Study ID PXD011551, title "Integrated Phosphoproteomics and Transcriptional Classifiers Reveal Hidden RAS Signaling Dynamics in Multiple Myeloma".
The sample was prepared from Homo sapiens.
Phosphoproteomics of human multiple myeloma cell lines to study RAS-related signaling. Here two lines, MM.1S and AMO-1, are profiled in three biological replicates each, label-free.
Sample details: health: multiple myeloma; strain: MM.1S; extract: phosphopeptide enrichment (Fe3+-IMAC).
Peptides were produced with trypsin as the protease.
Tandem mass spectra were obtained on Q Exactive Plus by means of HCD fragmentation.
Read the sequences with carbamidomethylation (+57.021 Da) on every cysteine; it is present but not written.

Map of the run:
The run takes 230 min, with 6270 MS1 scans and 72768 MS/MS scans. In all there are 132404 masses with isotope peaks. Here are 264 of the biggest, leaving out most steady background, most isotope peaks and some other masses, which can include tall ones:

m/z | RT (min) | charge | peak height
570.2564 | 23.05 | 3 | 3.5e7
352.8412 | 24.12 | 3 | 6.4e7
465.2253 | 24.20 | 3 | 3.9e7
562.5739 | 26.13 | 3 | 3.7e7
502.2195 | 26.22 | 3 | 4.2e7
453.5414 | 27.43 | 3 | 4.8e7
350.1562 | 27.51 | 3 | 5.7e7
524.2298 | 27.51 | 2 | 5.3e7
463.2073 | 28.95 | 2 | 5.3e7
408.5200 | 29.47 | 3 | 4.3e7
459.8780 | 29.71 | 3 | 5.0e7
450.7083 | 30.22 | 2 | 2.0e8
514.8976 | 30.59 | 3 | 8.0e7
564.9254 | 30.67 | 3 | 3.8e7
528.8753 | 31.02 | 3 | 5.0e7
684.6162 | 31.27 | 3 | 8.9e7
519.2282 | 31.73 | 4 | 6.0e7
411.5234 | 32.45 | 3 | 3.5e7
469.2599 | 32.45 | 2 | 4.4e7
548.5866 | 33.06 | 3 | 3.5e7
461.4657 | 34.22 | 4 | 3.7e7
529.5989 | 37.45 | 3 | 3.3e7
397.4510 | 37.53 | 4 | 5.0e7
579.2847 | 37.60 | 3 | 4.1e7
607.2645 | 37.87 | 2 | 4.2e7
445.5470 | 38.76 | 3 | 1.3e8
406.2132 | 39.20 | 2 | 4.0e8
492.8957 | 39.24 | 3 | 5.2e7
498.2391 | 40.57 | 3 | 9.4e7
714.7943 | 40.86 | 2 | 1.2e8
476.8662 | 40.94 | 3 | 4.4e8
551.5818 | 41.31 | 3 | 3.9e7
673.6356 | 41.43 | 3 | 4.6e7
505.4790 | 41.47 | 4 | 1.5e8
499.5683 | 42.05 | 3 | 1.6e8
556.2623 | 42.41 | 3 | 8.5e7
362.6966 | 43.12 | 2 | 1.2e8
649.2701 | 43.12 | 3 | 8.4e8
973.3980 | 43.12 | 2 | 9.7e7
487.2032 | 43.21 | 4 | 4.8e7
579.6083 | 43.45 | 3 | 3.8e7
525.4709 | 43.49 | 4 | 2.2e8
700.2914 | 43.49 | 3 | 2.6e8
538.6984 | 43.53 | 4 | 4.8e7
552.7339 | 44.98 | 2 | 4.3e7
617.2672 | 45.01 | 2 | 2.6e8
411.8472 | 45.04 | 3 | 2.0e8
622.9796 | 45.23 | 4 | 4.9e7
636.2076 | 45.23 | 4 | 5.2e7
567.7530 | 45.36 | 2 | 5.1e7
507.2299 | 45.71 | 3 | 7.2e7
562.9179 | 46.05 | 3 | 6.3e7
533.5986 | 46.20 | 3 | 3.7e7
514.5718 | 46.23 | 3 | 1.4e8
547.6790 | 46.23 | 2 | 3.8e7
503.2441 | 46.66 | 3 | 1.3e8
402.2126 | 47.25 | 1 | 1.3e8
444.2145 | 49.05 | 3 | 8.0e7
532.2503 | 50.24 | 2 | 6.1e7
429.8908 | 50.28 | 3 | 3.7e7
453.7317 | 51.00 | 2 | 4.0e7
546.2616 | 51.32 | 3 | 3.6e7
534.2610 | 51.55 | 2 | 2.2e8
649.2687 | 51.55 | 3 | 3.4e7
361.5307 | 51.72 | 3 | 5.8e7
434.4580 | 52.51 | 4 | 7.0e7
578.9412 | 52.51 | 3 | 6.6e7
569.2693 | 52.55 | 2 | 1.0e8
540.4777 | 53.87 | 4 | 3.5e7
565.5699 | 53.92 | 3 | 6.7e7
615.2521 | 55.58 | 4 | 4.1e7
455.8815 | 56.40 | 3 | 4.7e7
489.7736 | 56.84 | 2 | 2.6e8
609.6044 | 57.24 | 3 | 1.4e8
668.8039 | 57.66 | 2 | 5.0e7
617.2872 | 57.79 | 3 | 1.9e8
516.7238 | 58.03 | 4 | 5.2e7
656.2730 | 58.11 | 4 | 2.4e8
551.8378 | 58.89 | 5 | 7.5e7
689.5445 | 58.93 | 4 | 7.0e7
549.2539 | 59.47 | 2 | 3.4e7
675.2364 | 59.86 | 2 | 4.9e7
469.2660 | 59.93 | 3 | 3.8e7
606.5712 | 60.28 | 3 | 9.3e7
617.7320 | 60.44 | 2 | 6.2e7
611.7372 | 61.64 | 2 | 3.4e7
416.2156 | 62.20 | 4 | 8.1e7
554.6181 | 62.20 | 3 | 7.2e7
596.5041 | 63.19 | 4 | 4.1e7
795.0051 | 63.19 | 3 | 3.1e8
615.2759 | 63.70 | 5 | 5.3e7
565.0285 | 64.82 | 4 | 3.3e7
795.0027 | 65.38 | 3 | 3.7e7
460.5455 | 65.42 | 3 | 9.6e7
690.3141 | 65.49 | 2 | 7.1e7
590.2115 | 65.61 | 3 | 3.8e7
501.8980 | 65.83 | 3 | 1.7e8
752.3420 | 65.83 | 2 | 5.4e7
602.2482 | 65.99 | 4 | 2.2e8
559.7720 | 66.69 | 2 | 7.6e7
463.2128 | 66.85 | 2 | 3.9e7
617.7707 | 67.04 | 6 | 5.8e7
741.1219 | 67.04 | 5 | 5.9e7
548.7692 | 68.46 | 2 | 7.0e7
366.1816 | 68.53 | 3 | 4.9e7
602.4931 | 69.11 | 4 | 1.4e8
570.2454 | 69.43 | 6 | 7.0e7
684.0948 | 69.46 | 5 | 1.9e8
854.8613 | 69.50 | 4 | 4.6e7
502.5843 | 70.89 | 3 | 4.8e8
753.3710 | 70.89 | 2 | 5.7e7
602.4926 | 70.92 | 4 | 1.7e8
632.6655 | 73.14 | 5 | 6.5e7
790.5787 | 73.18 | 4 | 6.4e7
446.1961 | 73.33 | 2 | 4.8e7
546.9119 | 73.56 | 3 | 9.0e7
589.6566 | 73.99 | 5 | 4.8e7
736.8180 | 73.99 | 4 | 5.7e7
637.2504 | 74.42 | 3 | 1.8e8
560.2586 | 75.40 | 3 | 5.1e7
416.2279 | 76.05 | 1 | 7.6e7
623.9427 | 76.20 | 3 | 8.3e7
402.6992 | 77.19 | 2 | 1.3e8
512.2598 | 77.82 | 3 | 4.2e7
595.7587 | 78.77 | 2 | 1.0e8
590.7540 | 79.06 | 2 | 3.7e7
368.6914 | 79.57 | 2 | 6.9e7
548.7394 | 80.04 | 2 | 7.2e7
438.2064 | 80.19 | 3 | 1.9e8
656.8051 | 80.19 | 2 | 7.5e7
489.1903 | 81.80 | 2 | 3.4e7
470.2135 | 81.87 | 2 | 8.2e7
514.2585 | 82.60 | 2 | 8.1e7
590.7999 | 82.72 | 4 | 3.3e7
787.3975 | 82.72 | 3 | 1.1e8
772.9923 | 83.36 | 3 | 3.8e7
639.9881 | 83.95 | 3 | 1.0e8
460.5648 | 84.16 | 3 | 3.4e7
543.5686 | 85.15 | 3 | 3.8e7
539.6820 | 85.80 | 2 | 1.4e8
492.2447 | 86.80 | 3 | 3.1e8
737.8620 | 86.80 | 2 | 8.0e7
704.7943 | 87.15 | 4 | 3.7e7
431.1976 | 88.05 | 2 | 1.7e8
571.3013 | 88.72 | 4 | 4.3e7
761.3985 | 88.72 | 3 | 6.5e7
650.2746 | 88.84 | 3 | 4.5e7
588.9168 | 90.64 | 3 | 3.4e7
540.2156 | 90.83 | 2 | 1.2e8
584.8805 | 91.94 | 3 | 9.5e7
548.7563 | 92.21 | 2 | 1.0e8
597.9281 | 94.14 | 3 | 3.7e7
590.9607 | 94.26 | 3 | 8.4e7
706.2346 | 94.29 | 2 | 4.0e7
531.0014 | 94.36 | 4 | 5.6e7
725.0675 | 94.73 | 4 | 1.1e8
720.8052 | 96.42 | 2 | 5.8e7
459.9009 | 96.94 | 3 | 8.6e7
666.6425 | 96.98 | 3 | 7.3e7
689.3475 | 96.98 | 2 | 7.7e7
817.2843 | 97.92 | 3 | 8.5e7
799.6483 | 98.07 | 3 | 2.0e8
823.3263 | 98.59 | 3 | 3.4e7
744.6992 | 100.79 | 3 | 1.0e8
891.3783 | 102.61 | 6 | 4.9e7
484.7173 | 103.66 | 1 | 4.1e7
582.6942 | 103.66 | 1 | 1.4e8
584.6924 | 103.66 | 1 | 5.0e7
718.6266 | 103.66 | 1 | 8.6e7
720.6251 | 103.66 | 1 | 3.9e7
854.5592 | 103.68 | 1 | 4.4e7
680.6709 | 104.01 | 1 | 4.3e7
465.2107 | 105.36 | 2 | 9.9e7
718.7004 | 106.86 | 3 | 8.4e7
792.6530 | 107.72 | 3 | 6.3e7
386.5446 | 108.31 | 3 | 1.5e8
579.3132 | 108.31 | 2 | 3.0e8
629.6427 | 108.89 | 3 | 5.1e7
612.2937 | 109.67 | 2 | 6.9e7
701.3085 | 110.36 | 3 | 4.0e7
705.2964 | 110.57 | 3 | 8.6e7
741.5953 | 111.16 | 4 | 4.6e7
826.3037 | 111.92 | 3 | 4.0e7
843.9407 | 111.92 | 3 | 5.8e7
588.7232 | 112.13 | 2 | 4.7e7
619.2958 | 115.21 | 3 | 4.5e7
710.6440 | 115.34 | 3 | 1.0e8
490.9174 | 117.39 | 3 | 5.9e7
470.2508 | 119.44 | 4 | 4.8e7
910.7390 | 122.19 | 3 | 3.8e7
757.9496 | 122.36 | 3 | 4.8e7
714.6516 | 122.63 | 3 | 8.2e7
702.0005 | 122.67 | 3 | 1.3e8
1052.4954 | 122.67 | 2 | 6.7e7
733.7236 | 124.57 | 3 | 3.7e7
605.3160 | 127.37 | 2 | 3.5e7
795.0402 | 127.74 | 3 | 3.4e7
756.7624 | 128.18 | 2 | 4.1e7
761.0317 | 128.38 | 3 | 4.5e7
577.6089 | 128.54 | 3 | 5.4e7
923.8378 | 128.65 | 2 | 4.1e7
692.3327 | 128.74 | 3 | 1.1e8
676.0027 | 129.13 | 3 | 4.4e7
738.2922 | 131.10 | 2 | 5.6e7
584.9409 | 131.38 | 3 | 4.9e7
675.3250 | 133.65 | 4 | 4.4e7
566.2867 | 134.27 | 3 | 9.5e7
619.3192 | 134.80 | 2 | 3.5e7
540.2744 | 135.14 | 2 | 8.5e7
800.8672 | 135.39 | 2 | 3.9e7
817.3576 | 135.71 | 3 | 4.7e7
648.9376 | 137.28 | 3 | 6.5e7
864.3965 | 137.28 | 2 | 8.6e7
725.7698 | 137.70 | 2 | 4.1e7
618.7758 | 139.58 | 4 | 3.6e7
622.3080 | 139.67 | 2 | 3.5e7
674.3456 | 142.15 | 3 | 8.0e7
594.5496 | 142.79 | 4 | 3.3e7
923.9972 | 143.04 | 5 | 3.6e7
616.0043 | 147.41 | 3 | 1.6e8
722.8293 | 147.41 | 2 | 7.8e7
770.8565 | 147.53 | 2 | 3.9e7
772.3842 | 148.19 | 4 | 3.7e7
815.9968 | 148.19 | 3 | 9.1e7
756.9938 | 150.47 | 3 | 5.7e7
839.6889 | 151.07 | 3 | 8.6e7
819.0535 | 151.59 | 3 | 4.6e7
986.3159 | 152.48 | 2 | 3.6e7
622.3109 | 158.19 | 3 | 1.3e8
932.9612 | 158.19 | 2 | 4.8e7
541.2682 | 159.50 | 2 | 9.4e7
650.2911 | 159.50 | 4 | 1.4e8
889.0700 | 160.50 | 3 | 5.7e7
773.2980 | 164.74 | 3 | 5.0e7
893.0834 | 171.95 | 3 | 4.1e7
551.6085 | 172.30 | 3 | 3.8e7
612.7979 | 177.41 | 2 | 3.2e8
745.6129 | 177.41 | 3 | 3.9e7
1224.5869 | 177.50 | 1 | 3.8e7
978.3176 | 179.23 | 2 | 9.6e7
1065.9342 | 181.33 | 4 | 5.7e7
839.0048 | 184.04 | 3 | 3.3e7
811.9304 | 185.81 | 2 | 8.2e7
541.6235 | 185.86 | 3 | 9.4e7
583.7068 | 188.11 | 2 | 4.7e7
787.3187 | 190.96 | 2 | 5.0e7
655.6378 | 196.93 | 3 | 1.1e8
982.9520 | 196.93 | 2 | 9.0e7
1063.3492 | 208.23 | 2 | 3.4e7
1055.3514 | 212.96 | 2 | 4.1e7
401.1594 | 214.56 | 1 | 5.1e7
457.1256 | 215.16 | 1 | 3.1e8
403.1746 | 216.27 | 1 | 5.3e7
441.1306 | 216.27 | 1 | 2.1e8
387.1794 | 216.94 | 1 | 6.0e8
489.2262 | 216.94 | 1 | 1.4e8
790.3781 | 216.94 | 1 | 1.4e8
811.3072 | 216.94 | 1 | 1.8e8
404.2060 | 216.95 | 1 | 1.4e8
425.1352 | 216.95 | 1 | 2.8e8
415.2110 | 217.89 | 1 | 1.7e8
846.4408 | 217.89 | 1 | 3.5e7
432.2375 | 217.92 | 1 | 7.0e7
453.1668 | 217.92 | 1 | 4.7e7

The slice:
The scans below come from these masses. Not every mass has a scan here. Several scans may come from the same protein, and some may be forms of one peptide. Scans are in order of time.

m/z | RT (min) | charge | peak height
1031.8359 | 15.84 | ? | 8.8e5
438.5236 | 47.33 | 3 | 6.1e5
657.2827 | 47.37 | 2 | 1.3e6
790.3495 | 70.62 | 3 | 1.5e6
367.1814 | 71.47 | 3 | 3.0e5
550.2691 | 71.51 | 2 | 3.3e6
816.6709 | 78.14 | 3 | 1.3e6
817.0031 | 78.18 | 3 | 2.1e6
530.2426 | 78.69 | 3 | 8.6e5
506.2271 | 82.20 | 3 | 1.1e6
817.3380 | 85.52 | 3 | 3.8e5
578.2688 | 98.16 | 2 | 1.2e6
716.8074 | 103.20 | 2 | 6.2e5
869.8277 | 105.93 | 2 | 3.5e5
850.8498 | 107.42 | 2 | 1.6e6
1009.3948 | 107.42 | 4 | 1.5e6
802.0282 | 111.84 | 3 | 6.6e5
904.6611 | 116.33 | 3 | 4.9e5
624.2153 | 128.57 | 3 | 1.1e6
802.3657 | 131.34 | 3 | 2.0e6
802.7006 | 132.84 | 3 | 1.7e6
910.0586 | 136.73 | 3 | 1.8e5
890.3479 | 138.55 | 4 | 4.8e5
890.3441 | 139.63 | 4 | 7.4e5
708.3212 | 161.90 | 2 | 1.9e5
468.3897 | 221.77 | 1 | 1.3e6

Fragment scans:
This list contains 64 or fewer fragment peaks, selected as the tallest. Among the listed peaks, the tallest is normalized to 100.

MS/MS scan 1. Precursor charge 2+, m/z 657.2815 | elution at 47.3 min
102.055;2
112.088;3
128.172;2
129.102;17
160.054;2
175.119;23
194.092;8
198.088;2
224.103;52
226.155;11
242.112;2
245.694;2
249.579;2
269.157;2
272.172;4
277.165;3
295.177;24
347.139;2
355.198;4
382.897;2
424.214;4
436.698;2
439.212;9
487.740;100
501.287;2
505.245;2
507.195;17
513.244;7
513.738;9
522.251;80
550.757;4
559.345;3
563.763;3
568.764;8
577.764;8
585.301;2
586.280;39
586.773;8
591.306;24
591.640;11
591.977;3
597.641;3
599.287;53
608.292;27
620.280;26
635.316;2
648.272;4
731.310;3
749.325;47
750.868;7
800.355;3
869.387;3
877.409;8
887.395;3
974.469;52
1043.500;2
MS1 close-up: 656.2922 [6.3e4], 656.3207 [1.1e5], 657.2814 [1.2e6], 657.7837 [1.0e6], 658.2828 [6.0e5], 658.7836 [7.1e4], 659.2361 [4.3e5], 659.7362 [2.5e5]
What each peak is: y1 (175.12); y4 (507.20); y5 (620.28); y6 (749.33); y7 (877.41); y7^2 (439.21); y8 (974.47); y8^2 (487.74); y6-H2O (731.31); y9-H3PO4 (1043.50); y9-H3PO4^2 (522.25); b3-H3PO4 (242.11); b7-H3PO4^2 (355.20); precursor-H3PO4^2 (608.29); precursor-H2O^2 (648.27); int(PK) (226.16); imm. E (102.06); imm. R-NH3 (112.09)
Candidate: ATS[Phospho]PKELGCDR 0.98
Source protein: Probable ATP-dependent RNA helicase DDX20 (DDX20, Q9UHI6)

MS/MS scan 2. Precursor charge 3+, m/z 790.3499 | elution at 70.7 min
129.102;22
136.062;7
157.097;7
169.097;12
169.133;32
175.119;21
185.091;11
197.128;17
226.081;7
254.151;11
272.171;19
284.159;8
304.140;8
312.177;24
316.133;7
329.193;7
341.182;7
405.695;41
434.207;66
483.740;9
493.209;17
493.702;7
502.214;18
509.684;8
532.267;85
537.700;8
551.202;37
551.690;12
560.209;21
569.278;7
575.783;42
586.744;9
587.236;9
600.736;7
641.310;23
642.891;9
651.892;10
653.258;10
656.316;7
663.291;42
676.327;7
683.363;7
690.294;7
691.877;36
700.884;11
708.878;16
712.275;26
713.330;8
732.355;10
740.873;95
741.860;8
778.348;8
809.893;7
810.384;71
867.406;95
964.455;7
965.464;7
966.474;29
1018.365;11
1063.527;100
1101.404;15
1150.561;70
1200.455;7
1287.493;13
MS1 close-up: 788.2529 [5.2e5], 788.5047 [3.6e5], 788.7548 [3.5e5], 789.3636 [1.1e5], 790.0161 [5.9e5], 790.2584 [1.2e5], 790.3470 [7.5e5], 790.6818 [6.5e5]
What each peak is: y1 (175.12); y2 (312.18); y4 (569.28); y5 (656.32); y6 (713.33); y7 (810.38); y7^2 (405.70); y8 (867.41); y8^2 (434.21); y9 (966.47); y9^2 (483.74); y10 (1063.53); y10^2 (532.27); y11 (1150.56); y11^2 (575.78); y16^2 (809.89); y19^2 (965.46); y20^3 (676.33); b10 (1018.37); b10^2 (509.68); b11^2 (560.21); b13^2 (653.26); b11-H2O (1101.40); b11-H2O^2 (551.20); b11-NH3^2 (551.69); b12-H2O^2 (600.74); b13-H2O (1287.49); int(VG-CO) (129.10); int(VG) (157.10); int(PV-CO) (169.13); int(SP) (185.09); int(PV) (197.13); int(PVG) (254.15); int(VSP) (284.16); int(SPVG) (341.18)
Candidate: SSS[Phospho]PHSSPGNTVSPVGPGSQEHR selected as M+1 0.40; else SS[Phospho]SPHSSPGNTVSPVGPGSQEHR selected as M+1 0.25; else SSSPHSS[Phospho]PGNTVSPVGPGSQEHR selected as M+1 0.15; else S[Phospho]SSPHSSPGNTVSPVGPGSQEHR selected as M+1 0.10
Source protein: PR domain zinc finger protein 1 (PRDM1, O75626)

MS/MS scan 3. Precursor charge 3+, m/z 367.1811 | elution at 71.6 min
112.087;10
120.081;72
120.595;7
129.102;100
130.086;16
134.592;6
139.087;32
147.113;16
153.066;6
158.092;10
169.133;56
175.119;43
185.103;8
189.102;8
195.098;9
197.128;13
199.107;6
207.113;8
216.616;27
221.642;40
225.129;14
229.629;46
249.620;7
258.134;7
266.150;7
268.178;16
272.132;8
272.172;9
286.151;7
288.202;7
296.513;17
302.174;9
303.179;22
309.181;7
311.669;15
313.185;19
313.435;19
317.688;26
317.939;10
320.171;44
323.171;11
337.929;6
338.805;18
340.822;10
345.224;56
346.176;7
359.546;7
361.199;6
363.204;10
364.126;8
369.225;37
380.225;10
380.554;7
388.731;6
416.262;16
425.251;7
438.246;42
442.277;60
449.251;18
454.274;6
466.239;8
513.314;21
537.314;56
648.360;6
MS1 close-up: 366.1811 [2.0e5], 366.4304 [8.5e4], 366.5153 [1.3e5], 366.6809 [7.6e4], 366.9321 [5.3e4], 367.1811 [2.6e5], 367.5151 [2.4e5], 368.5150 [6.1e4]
What each peak is: y1 (175.12); y2 (288.20); y3 (345.22); y4 (442.28); y4^2 (221.64); b3 (363.20); y1-NH3 (158.09); y4-NH3 (425.25); b2-NH3 (199.11); b3-NH3 (346.18); b4-H3PO4^2 (216.62); imm. R-NH3 (112.09); imm. F (120.08)
Candidate: KSFS[Phospho]QPGLR 0.98
Source protein: TBC1 domain family member 1 (TBC1D1, Q86TI0)

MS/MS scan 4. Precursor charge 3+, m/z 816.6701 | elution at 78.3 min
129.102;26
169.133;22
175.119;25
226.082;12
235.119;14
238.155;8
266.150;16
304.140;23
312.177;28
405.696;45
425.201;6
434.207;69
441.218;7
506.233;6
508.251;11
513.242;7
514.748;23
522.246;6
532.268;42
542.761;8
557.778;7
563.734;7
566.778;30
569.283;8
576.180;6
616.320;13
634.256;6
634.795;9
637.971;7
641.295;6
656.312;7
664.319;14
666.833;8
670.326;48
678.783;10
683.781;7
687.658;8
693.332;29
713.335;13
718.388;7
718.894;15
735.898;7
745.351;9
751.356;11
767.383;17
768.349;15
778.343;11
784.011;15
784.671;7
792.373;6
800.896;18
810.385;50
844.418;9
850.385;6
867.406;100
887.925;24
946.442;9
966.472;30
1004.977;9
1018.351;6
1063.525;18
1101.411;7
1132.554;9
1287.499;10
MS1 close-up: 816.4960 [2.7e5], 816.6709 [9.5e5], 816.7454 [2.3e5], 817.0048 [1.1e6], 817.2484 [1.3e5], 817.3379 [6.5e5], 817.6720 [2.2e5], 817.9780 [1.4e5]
What each peak is: y1 (175.12); y2 (312.18); y3 (441.22); y4 (569.28); y5 (656.31); y6 (713.34); y7 (810.39); y7^2 (405.70); y8 (867.41); y8^2 (434.21); y9 (966.47); y10 (1063.53); y10^2 (532.27); b5 (576.18); b10 (1018.35); y7-H2O (792.37); y8-NH3 (850.39); y8-H2O^2 (425.20); y11-H3PO4 (1132.55); y11-H3PO4^2 (566.78); y13-H3PO4^2 (666.83); y16-H3PO4^2 (800.90); y17-H3PO4^2 (844.42); y18-H3PO4^2 (887.93); y20-H3PO4^2 (1004.98); b11-H2O (1101.41); b13-H3PO4 (1287.50); precursor-H3PO4^3 (784.01); int(PH) (235.12); int(PHSSP) (506.23)
Candidate: SSS[Phospho]PHSSPGNTVS[Phospho]PVGPGSQEHR 0.70; else SS[Phospho]SPHSSPGNTVS[Phospho]PVGPGSQEHR 0.20; else S[Phospho]SSPHSSPGNTVS[Phospho]PVGPGSQEHR 0.10
Source protein: PR domain zinc finger protein 1 (PRDM1, O75626)

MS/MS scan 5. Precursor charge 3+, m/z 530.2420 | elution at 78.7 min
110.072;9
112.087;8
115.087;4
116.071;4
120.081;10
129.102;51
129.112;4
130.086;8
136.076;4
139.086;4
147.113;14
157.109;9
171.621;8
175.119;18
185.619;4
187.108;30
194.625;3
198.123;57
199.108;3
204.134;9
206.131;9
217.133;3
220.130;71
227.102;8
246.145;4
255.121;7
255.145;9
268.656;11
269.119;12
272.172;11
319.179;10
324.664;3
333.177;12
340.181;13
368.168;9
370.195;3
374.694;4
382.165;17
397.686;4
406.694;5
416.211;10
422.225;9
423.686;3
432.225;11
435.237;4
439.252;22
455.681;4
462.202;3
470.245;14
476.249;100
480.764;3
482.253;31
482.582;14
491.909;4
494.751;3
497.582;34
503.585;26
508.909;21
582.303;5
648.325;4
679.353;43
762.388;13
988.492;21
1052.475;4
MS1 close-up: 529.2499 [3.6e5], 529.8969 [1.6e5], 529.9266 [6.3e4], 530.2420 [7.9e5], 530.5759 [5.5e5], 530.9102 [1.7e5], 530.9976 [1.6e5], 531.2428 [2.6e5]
What each peak is: y1 (175.12); y2 (272.17); y3 (435.24); y4 (582.30); y5 (679.35); y5^2 (340.18); y8 (1052.48); b2^2 (157.11); b3^2 (185.62); b4^2 (269.12); b6^2 (382.17); b7^2 (455.68); y2-NH3 (255.15); y6-CH4SO (762.39); y8-CH4SO (988.49); b4-H3PO4 (439.25); b4-H3PO4^2 (220.13); b5-H3PO4^2 (268.66); b6-H3PO4^2 (333.18); b7-H3PO4^2 (406.69); a1 (129.11); precursor-H3PO4^3 (497.58); precursor-CH4SO^3 (508.91); imm. R-NH3 (112.09); imm. F (120.08); imm. Y (136.08)
Candidate: RRGS[Phospho]PEM[Oxidation]PFYPR 0.99
Source protein: PR domain zinc finger protein 1 (PRDM1, O75626)

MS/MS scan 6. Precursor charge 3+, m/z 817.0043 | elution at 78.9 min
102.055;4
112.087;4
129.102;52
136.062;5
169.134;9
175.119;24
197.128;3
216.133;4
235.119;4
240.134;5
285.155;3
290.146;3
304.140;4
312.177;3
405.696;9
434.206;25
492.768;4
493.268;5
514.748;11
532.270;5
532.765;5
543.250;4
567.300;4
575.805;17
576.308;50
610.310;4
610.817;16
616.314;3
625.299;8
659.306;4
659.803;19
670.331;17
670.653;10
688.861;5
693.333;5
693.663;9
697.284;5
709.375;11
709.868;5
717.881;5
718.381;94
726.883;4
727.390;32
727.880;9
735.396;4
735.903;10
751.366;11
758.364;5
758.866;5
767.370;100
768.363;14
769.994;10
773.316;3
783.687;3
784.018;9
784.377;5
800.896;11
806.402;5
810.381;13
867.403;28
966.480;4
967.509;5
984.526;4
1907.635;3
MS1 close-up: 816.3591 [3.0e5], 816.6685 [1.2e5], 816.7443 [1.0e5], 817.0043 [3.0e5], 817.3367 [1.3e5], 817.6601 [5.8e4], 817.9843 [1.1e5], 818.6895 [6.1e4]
What each peak is: y1 (175.12); y2 (312.18); y7 (810.38); y7^2 (405.70); y8 (867.40); y8^2 (434.21); y9 (966.48); y10^2 (532.27); y12-H3PO4^2 (616.31); y16-H3PO4^2 (800.90); precursor-H3PO4^3 (784.02); imm. E (102.06); imm. R-NH3 (112.09)
Candidate: SSS[Phospho]PHSSPGNTVS[Phospho]PVGPGSQEHR selected as M+1 0.25; else S[Phospho]SSPHSSPGNTVS[Phospho]PVGPGSQEHR selected as M+1 0.25; else SSSPHSS[Phospho]PGNTVS[Phospho]PVGPGSQEHR selected as M+1 0.15; else SSSPHS[Phospho]SPGNTVS[Phospho]PVGPGSQEHR selected as M+1 0.10
Source protein: PR domain zinc finger protein 1 (PRDM1, O75626), if the peptide is right

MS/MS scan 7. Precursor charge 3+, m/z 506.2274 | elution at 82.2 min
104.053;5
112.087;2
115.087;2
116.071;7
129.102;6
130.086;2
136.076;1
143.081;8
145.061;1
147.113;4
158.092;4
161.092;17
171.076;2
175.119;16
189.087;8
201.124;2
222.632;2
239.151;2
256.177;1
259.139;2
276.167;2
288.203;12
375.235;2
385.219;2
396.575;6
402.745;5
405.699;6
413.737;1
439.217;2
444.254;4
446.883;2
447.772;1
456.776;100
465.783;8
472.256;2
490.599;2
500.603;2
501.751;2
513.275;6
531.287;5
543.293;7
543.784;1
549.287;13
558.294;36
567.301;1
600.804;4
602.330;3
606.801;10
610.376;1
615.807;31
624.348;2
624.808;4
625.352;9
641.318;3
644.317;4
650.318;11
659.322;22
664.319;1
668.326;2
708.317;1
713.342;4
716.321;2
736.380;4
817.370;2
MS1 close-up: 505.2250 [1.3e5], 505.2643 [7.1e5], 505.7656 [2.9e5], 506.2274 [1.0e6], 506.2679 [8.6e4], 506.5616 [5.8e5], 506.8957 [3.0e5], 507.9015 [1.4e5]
What each peak is: y1 (175.12); y2 (276.17); y3 (375.24); y12^2 (708.32); b2 (189.09); b7 (817.37); y1-NH3 (158.09); y2-NH3 (259.14); y4-H3PO4 (444.25); y4-H3PO4^2 (222.63); y5-H3PO4 (531.29); y6-H3PO4 (602.33); y9-H3PO4^2 (501.75); y10-H3PO4^2 (558.29); y11-H3PO4^2 (615.81); y12-H3PO4^2 (659.32); b2-H2O (171.08); a2 (161.09); int(DLR) (385.22); imm. R-NH3 (112.09)
Candidate: TSDLRDEASS[Phospho]VTR 0.80; else TSDLRDEAS[Phospho]SVTR 0.20
Source protein: Zinc finger CCCH domain-containing protein 18 (ZC3H18, Q86VM9)

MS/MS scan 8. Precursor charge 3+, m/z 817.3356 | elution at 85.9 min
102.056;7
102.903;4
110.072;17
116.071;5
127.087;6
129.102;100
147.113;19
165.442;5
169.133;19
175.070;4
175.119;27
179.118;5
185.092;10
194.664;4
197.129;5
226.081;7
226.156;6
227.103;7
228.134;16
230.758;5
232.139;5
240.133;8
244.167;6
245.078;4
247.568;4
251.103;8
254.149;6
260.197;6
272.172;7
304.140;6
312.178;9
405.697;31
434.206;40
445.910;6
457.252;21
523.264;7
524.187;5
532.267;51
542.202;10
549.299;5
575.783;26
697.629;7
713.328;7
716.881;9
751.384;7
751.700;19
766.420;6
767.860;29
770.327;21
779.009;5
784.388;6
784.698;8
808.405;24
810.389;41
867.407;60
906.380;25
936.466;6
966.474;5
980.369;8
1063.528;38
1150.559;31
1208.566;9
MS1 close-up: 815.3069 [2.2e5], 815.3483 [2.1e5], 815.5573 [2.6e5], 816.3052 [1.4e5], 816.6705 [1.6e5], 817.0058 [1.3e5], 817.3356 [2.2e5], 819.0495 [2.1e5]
What each peak is: y1 (175.12); y2 (312.18); y6 (713.33); y7 (810.39); y7^2 (405.70); y8 (867.41); y8^2 (434.21); y9 (966.47); y10 (1063.53); y10^2 (532.27); y11 (1150.56); y11^2 (575.78); b2 (175.07); y10-H2O^2 (523.26); int(PV-CO) (169.13); int(SP) (185.09); int(PV) (197.13); int(PVG) (254.15); imm. E (102.06); imm. H (110.07)
Candidate: SSS[Phospho]PHSS[Phospho]PGNTVSPVGPGSQEHR selected as M+2 0.25; else SSS[Phospho]PHS[Phospho]SPGN[Deamidated]TVSPVGPGSQEHR selected as M+1 0.20; else SSSPHS[Phospho]S[Phospho]PGNTVSPVGPGSQEHR selected as M+2 0.15; else SSS[Phospho]PHS[Phospho]SPGNTVSPVGPGSQEHR selected as M+2 0.10
Source protein: PR domain zinc finger protein 1 (PRDM1, O75626), if the peptide is right

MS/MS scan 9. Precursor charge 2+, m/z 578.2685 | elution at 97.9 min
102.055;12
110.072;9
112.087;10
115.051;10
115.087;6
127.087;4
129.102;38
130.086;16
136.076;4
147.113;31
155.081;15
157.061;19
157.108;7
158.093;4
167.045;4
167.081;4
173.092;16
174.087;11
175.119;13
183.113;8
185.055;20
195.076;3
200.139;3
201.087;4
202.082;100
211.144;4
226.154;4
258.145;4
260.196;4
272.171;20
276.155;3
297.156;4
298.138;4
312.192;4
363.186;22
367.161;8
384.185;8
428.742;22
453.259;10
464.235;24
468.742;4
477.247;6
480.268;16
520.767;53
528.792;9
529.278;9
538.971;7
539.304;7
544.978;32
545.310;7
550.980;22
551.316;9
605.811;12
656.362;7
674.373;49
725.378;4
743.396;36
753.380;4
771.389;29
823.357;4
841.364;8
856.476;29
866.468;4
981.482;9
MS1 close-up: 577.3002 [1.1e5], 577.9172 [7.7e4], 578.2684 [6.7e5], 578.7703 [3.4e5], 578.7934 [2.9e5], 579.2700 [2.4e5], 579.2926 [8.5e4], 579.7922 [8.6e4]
What each peak is: y1 (147.11); y2 (276.16); y3 (363.19); y4 (464.24); y6 (674.37); y7 (841.36); b2 (202.08); y1-H2O (129.10); y1-NH3 (130.09); y2-H2O (258.15); y6-H2O (656.36); y7-H3PO4 (743.40); y7-H2O (823.36); y8-H3PO4 (856.48); y8-H3PO4^2 (428.74); b2-NH3 (185.06); b3-H2O (297.16); b3-NH3 (298.14); b4-H3PO4 (384.19); a2 (174.09); precursor-H3PO4^2 (529.28); int(PL) (211.14); int(PLT) (312.19); imm. E (102.06)
Candidate: SNIS[Phospho]PLTSEK 0.99
Source protein: PR domain zinc finger protein 1 (PRDM1, O75626)

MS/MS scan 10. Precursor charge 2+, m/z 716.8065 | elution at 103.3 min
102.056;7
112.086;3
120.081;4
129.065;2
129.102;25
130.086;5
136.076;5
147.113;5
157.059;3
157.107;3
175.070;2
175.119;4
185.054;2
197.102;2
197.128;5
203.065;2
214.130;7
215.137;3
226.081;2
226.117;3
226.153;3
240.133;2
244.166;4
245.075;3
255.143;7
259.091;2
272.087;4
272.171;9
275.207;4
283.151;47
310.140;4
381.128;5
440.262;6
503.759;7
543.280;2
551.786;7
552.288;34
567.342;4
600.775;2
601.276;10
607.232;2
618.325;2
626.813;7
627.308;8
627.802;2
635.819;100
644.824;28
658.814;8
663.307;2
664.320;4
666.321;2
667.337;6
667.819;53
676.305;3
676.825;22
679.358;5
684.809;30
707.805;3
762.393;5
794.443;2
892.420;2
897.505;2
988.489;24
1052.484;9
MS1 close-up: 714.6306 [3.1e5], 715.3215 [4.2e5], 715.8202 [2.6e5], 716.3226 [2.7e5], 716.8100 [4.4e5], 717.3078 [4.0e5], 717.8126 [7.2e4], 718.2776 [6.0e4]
Relative to scan 5, the neutral mass is about 156.11 Da lighter. Shared peaks include scan 5's y1, y2, y5 and y8.
What each peak is: y1 (175.12); y2 (272.17); y5 (679.36); y8 (1052.48); b2 (214.13); b3 (381.13); y1-H2O (157.11); y2-NH3 (255.14); y6-CH4SO (762.39); y8-CH4SO (988.49); b2-NH3 (197.10); b3-H3PO4 (283.15); precursor-H3PO4^2 (667.82); precursor-CH4SO^2 (684.81); precursor-H2O^2 (707.81); imm. E (102.06); imm. R-NH3 (112.09); imm. F (120.08); imm. Y (136.08)
Candidate: RGS[Phospho]PEM[Oxidation]PFYPR 0.99
Source protein: PR domain zinc finger protein 1 (PRDM1, O75626)

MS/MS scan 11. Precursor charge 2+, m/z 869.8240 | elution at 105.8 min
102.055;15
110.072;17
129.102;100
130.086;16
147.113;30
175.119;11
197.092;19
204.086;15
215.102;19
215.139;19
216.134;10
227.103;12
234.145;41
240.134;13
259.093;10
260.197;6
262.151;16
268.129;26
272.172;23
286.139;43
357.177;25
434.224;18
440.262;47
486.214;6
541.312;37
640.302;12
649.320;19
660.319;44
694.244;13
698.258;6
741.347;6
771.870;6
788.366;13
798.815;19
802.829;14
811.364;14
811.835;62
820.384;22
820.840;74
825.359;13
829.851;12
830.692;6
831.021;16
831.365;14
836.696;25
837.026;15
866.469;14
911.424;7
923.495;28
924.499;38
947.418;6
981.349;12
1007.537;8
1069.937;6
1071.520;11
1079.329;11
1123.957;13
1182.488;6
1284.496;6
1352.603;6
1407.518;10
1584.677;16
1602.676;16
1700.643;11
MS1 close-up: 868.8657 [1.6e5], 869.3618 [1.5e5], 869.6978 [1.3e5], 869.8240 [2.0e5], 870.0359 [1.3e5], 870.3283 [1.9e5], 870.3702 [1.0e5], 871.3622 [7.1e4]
What each peak is: y1 (147.11); y2 (234.15); y4 (434.22); y6 (660.32); b10 (1079.33); y1-H2O (129.10); y1-NH3 (130.09); y2-H2O (216.13); b7-H3PO4 (694.24); b10-H3PO4 (981.35); b14-H3PO4 (1407.52); precursor-H3PO4^2 (820.84); imm. E (102.06)
Candidate: AT[Phospho]AAETS[Phospho]ASEPEAESK 0.30; else ATAAET[Phospho]S[Phospho]ASEPEAESK 0.30; else AT[Phospho]AAET[Phospho]SASEPEAESK 0.25
Source protein: Spliceosome associated factor 3, U4/U6 recycling protein (SART3, Q15020)

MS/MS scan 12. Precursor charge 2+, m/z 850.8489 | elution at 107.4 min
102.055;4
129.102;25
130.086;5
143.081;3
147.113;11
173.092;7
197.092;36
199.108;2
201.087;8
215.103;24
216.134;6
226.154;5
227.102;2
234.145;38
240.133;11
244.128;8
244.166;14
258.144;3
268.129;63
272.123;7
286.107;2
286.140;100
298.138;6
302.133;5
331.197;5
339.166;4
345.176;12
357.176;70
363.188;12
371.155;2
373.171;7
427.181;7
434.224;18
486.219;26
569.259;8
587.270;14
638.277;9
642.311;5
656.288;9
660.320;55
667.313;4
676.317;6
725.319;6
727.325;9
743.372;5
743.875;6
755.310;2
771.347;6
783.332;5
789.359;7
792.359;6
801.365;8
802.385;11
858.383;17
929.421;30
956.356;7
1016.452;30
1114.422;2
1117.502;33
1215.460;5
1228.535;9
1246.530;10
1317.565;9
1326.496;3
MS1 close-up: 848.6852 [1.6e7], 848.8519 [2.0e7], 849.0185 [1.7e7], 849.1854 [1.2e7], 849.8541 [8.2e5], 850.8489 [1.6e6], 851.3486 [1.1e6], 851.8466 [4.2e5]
What each peak is: y1 (147.11); y2 (234.15); y3 (363.19); y4 (434.22); y6 (660.32); y7 (789.36); y8 (956.36); y10 (1114.42); b2 (215.10); b3 (286.14); b4 (357.18); b5 (486.22); b6 (587.27); y1-H2O (129.10); y1-NH3 (130.09); y2-H2O (216.13); y3-H2O (345.18); y6-H2O (642.31); y7-H2O (771.35); y8-H3PO4 (858.38); y9-H3PO4 (929.42); y10-H3PO4 (1016.45); y11-H3PO4 (1117.50); y12-H3PO4 (1246.53); y12-H2O (1326.50); y13-H3PO4 (1317.57); b2-H2O (197.09); b3-H2O (268.13); b4-H2O (339.17); b6-H2O (569.26); b7-H2O (656.29); b8-H2O (727.33); a3 (258.14); int(AA) (143.08); int(TA) (173.09); int(EP-CO) (199.11); int(AE) (201.09); int(EP) (227.10); int(TAA) (244.13); int(AAE) (272.12); int(PEA) (298.14); int(AET) (302.13); int(TAAE) (373.17); int(EPEA) (427.18); imm. E (102.06)
Candidate: [Acetyl]-ATAAETSAS[Phospho]EPEAESK 0.99
Source protein: Spliceosome associated factor 3, U4/U6 recycling protein (SART3, Q15020)

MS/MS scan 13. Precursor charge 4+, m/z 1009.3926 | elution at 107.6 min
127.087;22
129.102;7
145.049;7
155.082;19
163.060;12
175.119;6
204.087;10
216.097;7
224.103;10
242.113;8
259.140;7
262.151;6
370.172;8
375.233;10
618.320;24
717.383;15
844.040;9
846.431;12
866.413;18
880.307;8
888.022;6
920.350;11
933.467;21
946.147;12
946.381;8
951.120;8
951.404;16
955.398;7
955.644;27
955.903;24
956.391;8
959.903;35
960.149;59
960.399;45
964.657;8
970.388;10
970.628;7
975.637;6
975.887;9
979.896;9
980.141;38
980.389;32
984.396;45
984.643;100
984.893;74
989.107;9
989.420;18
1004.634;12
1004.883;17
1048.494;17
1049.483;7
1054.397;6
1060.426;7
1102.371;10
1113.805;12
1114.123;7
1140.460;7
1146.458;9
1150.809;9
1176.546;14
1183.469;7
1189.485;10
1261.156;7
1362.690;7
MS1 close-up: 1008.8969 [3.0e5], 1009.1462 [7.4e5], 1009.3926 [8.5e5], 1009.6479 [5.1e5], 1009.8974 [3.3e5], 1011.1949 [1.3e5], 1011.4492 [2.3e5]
What each peak is: y1 (175.12); y2 (262.15); y3 (375.23); y5 (618.32); y6 (717.38); y7 (846.43); y8 (933.47); y9 (1048.49); y10 (1176.55); y15^2 (866.41); b2 (155.08); b3 (242.11); b4 (370.17); b3-H2O (224.10); a2 (127.09); precursor-H3PO4^4 (984.40); precursor-NH3^4 (1004.63); precursor-H3PO4^4 M+1 (984.64); precursor-H3PO4^4 M+2 (984.89); precursor-NH3^4 M+1 (1004.88)
Candidate: GPSQEEEDNHS[Phospho]DEEDRAS[Phospho]EPKSQDQDSEVNELSR selected as M+2 0.75
Source protein: Zinc finger CCCH domain-containing protein 18 (ZC3H18, Q86VM9), if the peptide is right

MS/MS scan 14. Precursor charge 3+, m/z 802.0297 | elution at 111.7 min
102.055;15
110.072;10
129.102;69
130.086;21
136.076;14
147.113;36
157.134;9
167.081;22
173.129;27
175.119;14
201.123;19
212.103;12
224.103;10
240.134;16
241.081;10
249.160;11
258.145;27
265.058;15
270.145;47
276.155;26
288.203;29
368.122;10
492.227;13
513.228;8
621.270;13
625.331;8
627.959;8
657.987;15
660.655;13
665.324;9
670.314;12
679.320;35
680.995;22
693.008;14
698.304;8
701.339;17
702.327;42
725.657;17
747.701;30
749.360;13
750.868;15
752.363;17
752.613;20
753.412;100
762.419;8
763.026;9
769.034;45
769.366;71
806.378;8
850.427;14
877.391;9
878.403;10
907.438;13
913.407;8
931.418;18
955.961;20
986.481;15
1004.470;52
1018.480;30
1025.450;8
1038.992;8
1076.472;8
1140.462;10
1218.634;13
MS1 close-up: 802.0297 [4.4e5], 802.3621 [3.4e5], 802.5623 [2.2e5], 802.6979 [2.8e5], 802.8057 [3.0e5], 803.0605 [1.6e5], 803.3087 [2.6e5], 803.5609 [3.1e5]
What each peak is: y1 (147.11); y12^2 (701.34); y13^2 (750.87); y15^2 (850.43); y16^2 (907.44); y17^2 (955.96); y19^3 (725.66); y1-H2O (129.10); y1-NH3 (130.09); y19-H3PO4^2 (1038.99); b3-H2O (212.10); b9-H3PO4 (806.38); precursor-H3PO4^3 (769.37); imm. E (102.06); imm. H (110.07)
Candidate: ASAPS[Phospho]PNAQVACDHCLKEAAVK 0.65; else AS[Phospho]APSPNAQVACDHCLKEAAVK 0.25
Source protein: E3 ubiquitin/ISG15 ligase TRIM25 (TRIM25, Q14258)

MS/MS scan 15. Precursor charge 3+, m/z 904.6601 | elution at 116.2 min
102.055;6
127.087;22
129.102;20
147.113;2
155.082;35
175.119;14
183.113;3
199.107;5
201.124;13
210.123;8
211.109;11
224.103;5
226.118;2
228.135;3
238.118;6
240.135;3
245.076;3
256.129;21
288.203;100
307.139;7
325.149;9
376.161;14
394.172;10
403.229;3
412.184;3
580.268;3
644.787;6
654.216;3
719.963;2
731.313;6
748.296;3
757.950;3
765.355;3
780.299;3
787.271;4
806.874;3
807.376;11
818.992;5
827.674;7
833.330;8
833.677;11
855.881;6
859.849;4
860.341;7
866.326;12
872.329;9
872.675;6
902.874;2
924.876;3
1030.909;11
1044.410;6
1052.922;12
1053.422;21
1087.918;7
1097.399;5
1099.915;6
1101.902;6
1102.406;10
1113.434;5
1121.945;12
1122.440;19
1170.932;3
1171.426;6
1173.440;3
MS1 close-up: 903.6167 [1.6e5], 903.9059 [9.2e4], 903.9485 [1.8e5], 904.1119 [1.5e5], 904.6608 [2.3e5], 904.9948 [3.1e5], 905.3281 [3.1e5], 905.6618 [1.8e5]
What each peak is: y1 (175.12); y2 (288.20); y3 (403.23); y18^2 (1101.90); b2 (155.08); b3 (256.13); y10-H3PO4^2 (580.27); y11-H3PO4^2 (644.79); y18-H3PO4^2 (1052.92); b3-H2O (238.12); b4-H2O (325.15); b5-H3PO4 (412.18); a2 (127.09); a3 (228.14); int(PT) (199.11); int(DE) (245.08); imm. E (102.06); y18-H3PO4^2 M+1 (1053.42); y18^2 M+1 (1102.41)
Candidate: GPTSS[Phospho]PCEEEGDEGEEDRTS[Phospho]DLR 0.45; else GPTSS[Phospho]PCEEEGDEGEEDRT[Phospho]SDLR 0.35; else GPTS[Phospho]SPCEEEGDEGEEDRTS[Phospho]DLR 0.05; else GPTS[Phospho]SPCEEEGDEGEEDRT[Phospho]SDLR 0.05
Source protein: Zinc finger CCCH domain-containing protein 18 (ZC3H18, Q86VM9)

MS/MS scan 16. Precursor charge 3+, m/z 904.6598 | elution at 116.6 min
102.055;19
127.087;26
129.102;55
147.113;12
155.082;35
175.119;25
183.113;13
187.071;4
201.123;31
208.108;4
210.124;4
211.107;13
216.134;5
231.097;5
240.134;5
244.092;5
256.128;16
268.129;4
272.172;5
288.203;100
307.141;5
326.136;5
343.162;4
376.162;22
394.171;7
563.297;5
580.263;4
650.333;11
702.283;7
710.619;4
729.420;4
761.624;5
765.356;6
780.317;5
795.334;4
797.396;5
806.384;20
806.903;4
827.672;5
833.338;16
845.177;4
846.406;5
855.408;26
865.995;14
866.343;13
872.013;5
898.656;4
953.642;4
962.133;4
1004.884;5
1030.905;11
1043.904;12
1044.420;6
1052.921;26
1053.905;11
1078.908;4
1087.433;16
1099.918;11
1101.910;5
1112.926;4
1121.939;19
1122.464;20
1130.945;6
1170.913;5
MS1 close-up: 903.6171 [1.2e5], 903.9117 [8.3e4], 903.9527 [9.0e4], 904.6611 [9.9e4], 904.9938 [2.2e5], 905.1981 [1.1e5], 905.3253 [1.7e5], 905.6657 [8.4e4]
What each peak is: y1 (175.12); y2 (288.20); y18^2 (1101.91); b2 (155.08); b3 (256.13); b4 (343.16); y14-H3PO4^2 (795.33); y18-H3PO4^2 (1052.92); a2 (127.09); precursor-H2O^3 (898.66); imm. E (102.06)
Candidate: GPTSS[Phospho]PCEEEGDEGEEDRTS[Phospho]DLR 0.55; else GPTSS[Phospho]PCEEEGDEGEEDRT[Phospho]SDLR 0.35
Source protein: Zinc finger CCCH domain-containing protein 18 (ZC3H18, Q86VM9)

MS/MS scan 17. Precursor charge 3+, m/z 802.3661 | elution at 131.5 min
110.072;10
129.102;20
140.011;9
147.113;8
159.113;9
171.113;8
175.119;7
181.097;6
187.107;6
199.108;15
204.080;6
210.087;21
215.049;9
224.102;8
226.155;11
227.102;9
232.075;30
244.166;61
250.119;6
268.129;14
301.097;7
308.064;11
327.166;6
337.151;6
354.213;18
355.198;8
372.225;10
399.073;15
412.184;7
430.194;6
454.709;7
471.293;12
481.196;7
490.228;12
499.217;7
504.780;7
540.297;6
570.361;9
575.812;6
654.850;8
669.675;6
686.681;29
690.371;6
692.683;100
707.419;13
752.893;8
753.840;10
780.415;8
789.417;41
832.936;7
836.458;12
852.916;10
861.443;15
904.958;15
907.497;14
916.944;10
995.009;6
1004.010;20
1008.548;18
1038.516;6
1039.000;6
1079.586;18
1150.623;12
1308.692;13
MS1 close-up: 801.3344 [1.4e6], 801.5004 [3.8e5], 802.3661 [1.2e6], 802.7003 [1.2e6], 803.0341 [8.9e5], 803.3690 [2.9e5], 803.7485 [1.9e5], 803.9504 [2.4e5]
What each peak is: y1 (147.11); y2 (244.17); y3 (372.23); y4 (471.29); y5 (570.36); y6 (707.42); y6^2 (354.21); y7 (836.46); y8 (907.50); y9 (1008.55); y9^2 (504.78); y10 (1079.59); y10^2 (540.30); y11 (1150.62); y11^2 (575.81); y13 (1308.69); y13^2 (654.85); y14^2 (690.37); y16^2 (789.42); y17^2 (832.94); y18^2 (861.44); y19^2 (904.96); y21^2 (1004.01); y21^3 (669.68); b2 (232.08); b3 (399.07); y1-H2O (129.10); y2-H2O (226.16); y3-NH3 (355.20); y16-H2O^2 (780.42); y21-H2O^2 (995.01); y22-H3PO4^2 (1038.52); b3-H3PO4 (301.10); a2 (204.08); int(PT-CO) (171.11); int(PT-H2O) (181.10); int(PT) (199.11); int(PTAG) (327.17); int(PTSGS) (430.19); imm. H (110.07)
Candidate: ACS[Phospho]PTSGSPTAGTAATAEHVVQPK 0.99
Source protein: PR domain zinc finger protein 1 (PRDM1, O75626)

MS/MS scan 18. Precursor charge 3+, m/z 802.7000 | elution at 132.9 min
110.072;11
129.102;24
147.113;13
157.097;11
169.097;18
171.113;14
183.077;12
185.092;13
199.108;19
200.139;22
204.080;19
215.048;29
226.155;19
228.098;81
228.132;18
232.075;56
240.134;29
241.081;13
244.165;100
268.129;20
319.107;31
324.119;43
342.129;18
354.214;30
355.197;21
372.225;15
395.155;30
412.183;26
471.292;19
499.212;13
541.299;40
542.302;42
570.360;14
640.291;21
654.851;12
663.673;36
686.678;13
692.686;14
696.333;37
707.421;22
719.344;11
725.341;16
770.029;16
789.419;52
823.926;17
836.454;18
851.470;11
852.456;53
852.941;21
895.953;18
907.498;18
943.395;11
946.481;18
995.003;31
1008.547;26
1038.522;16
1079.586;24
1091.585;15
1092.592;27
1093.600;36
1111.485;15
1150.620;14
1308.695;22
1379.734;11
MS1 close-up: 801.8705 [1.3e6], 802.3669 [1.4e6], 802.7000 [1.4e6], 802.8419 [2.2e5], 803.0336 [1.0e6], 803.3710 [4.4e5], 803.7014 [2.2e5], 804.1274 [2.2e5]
What each peak is: y1 (147.11); y2 (244.17); y3 (372.23); y4 (471.29); y5 (570.36); y6 (707.42); y6^2 (354.21); y8 (907.50); y9 (1008.55); y10 (1079.59); y11 (1150.62); y13 (1308.70); y13^2 (654.85); y14 (1379.73); y16^2 (789.42); y21^3 (696.33); y22^3 (725.34); b2 (232.08); b3 (319.11); y1-H2O (129.10); y2-H2O (226.16); y3-NH3 (355.20); y17-H3PO4^2 (823.93); y19-H3PO4^2 (895.95); y20-H3PO4^2 (946.48); y21-H3PO4^2 (995.00); y22-H3PO4^2 (1038.52); a2 (204.08); int(SP-CO) (157.10); int(PT-CO) (171.11); int(SP) (185.09); int(PT) (199.11); int(VQ-CO) (200.14); int(VQ) (228.13); imm. H (110.07)
Candidate: ACSPTSGS[Phospho]PTAGTAATAEHVVQPK selected as M+1 0.90; else ACSPTS[Phospho]GSPTAGTAATAEHVVQPK selected as M+1 0.05
Source protein: PR domain zinc finger protein 1 (PRDM1, O75626)

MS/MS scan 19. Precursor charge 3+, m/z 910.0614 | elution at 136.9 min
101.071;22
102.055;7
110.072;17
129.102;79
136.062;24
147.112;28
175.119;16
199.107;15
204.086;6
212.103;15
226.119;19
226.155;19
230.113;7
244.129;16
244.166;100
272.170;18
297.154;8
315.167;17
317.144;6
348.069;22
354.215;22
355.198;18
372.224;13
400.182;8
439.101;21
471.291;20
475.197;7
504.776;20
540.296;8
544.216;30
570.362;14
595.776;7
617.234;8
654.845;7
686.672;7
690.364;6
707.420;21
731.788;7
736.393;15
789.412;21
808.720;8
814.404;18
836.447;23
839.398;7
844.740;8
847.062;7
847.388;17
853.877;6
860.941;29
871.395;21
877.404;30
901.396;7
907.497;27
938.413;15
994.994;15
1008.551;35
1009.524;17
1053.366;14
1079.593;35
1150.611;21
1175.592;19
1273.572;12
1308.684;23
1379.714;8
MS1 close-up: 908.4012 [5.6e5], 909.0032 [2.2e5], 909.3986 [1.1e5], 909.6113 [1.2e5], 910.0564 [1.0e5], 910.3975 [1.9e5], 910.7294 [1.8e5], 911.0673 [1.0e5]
Against scan 17, the neutral mass is about 323.09 Da heavier. Shared peaks include that scan's y9^2, y10, y10^2, y11, y13, y13^2, y14^2 and y16^2.
What each peak is: y1 (147.11); y2 (244.17); y3 (372.22); y4 (471.29); y5 (570.36); y6 (707.42); y6^2 (354.22); y7 (836.45); y8 (907.50); y9 (1008.55); y9^2 (504.78); y10 (1079.59); y10^2 (540.30); y11 (1150.61); y13 (1308.68); y13^2 (654.85); y14 (1379.71); y14^2 (690.36); y16^2 (789.41); b2 (244.13); b3 (315.17); b4 (475.20); y1-H2O (129.10); y2-H2O (226.16); y3-NH3 (355.20); y21-H3PO4^2 (994.99); b2-H2O (226.12); b3-H2O (297.15); b5-H3PO4 (544.22); b10-H3PO4 (1053.37); precursor-H3PO4^3 (877.40); int(PT) (199.11); int(TAG-H2O) (212.10); int(TAG) (230.11); imm. Q (101.07); imm. E (102.06); imm. H (110.07)
Candidate: DKACS[Phospho]PTSGS[Phospho]PTAGTAATAEHVVQPK 0.70; else DKACS[Phospho]PTS[Phospho]GSPTAGTAATAEHVVQPK 0.15; else DKACS[Phospho]PT[Phospho]SGSPTAGTAATAEHVVQPK 0.10
Source protein: PR domain zinc finger protein 1 (PRDM1, O75626)

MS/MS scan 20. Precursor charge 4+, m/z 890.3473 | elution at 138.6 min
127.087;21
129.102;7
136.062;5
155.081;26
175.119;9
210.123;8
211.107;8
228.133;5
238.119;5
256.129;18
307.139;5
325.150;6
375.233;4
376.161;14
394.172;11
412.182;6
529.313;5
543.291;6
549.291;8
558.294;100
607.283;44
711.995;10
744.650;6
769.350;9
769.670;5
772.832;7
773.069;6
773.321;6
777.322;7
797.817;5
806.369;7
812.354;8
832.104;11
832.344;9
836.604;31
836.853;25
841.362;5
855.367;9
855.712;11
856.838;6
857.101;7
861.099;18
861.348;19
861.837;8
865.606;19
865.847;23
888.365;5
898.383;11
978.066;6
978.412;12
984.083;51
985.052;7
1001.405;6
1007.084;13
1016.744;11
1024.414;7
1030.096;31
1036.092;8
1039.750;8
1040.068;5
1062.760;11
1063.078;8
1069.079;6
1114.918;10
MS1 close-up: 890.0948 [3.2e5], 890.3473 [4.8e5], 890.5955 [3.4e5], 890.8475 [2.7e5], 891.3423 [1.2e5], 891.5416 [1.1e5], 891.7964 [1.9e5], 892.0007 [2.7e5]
What each peak is: y1 (175.12); y3 (375.23); y10^2 (607.28); y19^3 (744.65); y26^3 (1016.74); b2 (155.08); b3 (256.13); y10-H3PO4^2 (558.29); b3-H2O (238.12); b4-H2O (325.15); b5-H3PO4 (412.18); a2 (127.09); a3 (228.13); precursor-H3PO4^4 (865.61)
Candidate: GPTSS[Phospho]PCEEEGDEGEEDRTSDLRDEAS[Phospho]SVTR selected as M+1 0.15; else GPTSS[Phospho]PCEEEGDEGEEDRTSDLRDEASS[Phospho]VTR selected as M+1 0.15; else GPTS[Phospho]SPCEEEGDEGEEDRTSDLRDEAS[Phospho]SVTR selected as M+1 0.05; else GPTS[Phospho]SPCEEEGDEGEEDRTSDLRDEASS[Phospho]VTR selected as M+1 0.05
Source protein: Zinc finger CCCH domain-containing protein 18 (ZC3H18, Q86VM9), if the peptide is right

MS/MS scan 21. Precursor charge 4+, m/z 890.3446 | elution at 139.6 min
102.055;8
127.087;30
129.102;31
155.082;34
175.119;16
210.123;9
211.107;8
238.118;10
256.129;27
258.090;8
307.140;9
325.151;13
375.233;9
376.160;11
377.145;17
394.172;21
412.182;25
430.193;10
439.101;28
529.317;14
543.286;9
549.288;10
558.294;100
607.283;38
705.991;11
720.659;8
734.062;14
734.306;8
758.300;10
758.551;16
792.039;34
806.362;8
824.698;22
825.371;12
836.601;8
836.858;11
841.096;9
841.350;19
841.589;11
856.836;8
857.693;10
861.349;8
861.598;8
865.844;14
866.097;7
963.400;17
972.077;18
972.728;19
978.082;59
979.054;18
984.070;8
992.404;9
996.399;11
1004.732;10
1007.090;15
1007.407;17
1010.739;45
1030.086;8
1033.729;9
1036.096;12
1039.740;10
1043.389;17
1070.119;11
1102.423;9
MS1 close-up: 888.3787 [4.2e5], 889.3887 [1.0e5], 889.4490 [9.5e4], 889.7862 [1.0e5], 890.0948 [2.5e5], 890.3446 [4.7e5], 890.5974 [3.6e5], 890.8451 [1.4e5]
What each peak is: y1 (175.12); y3 (375.23); y10^2 (607.28); y26^3 (1043.39); b2 (155.08); b3 (256.13); b5 (430.19); y10-H3PO4^2 (558.29); b3-H2O (238.12); b4-H2O (325.15); b5-H2O (412.18); a2 (127.09); imm. E (102.06)
Candidate: GPTSSPCEEEGDEGEEDRT[Phospho]SDLRDEAS[Phospho]SVTR selected as M+1 0.10; else GPTSSPCEEEGDEGEEDRTS[Phospho]DLRDEAS[Phospho]SVTR selected as M+1 0.10; else GPTSSPCEEEGDEGEEDRT[Phospho]SDLRDEASS[Phospho]VTR selected as M+1 0.10; else GPTSSPCEEEGDEGEEDRTS[Phospho]DLRDEASS[Phospho]VTR selected as M+1 0.10
Source protein: Zinc finger CCCH domain-containing protein 18 (ZC3H18, Q86VM9), if the peptide is right

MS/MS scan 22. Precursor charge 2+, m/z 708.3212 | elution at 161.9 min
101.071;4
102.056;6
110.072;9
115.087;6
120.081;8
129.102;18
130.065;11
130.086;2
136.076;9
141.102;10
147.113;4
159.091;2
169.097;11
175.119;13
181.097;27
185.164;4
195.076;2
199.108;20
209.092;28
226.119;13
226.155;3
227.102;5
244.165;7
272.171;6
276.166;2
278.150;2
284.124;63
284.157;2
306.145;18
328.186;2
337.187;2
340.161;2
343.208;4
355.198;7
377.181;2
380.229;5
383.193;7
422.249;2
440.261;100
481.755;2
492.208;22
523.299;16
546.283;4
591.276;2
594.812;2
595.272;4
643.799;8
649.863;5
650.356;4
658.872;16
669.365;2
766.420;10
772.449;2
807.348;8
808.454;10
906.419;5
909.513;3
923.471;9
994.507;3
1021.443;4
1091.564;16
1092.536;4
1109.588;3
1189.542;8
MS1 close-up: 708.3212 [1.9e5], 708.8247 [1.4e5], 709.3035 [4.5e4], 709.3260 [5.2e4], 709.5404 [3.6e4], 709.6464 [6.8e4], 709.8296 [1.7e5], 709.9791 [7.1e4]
What each peak is: y1 (175.12); y3 (343.21); y4 (440.26); y6 (807.35); y7 (906.42); y8 (1021.44); y10 (1189.54); y10^2 (595.27); y11^2 (643.80); b2 (227.10); y4-H2O (422.25); y5-H3PO4 (523.30); y6-H3PO4^2 (355.20); y7-H3PO4 (808.45); y8-H3PO4 (923.47); y9-H3PO4 (994.51); y10-H3PO4 (1091.56); y10-H3PO4^2 (546.28); y11-H3PO4^2 (594.81); b2-H2O (209.09); b3-H2O (306.15); b4-H2O (377.18); b5-H2O (492.21); b6-H2O (591.28); a1 (102.06); a2 (199.11); int(PA-CO) (141.10); int(PA) (169.10); int(PAD) (284.12); int(PADV) (383.19); imm. W (159.09)
Candidate: EPPADVWT[Phospho]PPAR 0.99
Source protein: E3 ubiquitin/ISG15 ligase TRIM25 (TRIM25, Q14258)

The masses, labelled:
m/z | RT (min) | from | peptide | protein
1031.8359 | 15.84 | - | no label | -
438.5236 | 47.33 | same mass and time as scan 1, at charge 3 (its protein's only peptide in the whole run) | ATS[Phospho]PKELGCDR | DDX20 (rests on one peptide)
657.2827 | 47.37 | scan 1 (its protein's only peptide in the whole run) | ATS[Phospho]PKELGCDR | DDX20 (rests on one peptide)
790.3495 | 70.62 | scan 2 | SSS[Phospho]PHSSPGNTVSPVGPGSQEHR selected as M+1 (site uncertain) | PRDM1
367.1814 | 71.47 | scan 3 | KSFS[Phospho]QPGLR | TBC1D1
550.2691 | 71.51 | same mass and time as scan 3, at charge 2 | KSFS[Phospho]QPGLR | TBC1D1
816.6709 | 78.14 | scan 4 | SSS[Phospho]PHSSPGNTVS[Phospho]PVGPGSQEHR (site uncertain) | PRDM1
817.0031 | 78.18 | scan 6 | SSS[Phospho]PHSSPGNTVS[Phospho]PVGPGSQEHR selected as M+1 (only a guess) | PRDM1, if the peptide is right
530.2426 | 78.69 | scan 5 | RRGS[Phospho]PEM[Oxidation]PFYPR | PRDM1
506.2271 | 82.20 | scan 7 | TSDLRDEASS[Phospho]VTR (site uncertain) | ZC3H18
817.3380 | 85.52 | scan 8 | SSS[Phospho]PHSS[Phospho]PGNTVSPVGPGSQEHR selected as M+2 (only a guess) | PRDM1, if the peptide is right
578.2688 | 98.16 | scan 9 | SNIS[Phospho]PLTSEK | PRDM1
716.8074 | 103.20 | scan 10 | RGS[Phospho]PEM[Oxidation]PFYPR | PRDM1
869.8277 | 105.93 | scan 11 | AT[Phospho]AAETS[Phospho]ASEPEAESK (site uncertain) | SART3
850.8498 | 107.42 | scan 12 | [Acetyl]-ATAAETSAS[Phospho]EPEAESK | SART3
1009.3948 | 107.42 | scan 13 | GPSQEEEDNHS[Phospho]DEEDRAS[Phospho]EPKSQDQDSEVNELSR selected as M+2 (uncertain) | ZC3H18, if the peptide is right
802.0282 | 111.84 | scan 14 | ASAPS[Phospho]PNAQVACDHCLKEAAVK (site uncertain) | TRIM25
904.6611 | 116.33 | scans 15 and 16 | GPTSS[Phospho]PCEEEGDEGEEDRTS[Phospho]DLR (site uncertain) | ZC3H18
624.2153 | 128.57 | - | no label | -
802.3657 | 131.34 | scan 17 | ACS[Phospho]PTSGSPTAGTAATAEHVVQPK | PRDM1
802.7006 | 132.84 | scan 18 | ACSPTSGS[Phospho]PTAGTAATAEHVVQPK selected as M+1 (site uncertain) | PRDM1
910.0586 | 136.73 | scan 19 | DKACS[Phospho]PTSGS[Phospho]PTAGTAATAEHVVQPK (site uncertain) | PRDM1
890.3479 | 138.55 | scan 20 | GPTSS[Phospho]PCEEEGDEGEEDRTSDLRDEAS[Phospho]SVTR selected as M+1 (only a guess) | ZC3H18, if the peptide is right
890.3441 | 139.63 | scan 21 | GPTSSPCEEEGDEGEEDRT[Phospho]SDLRDEAS[Phospho]SVTR selected as M+1 (only a guess) | ZC3H18, if the peptide is right
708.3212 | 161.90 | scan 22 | EPPADVWT[Phospho]PPAR | TRIM25
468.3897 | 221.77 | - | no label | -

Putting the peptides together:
- Scans 2, 4, 5, 9, 10, 17, 18 and 19: 6 peptides of PR domain zinc finger protein 1 (PRDM1, O75626). These scans cover residues 269-278, 285-296, 349-371 and 507-532 of its 825 residues. Scans 6 and 8 may belong here too.
- Scans 7, 15 and 16: 2 peptides of Zinc finger CCCH domain-containing protein 18 (ZC3H18, Q86VM9). These scans cover residues 91-121 of its 953 residues. Scans 13, 20 and 21 may belong here too.
- Scans 14 and 22: 2 peptides of E3 ubiquitin/ISG15 ligase TRIM25 (TRIM25, Q14258). These scans cover residues 84-117 of its 630 residues.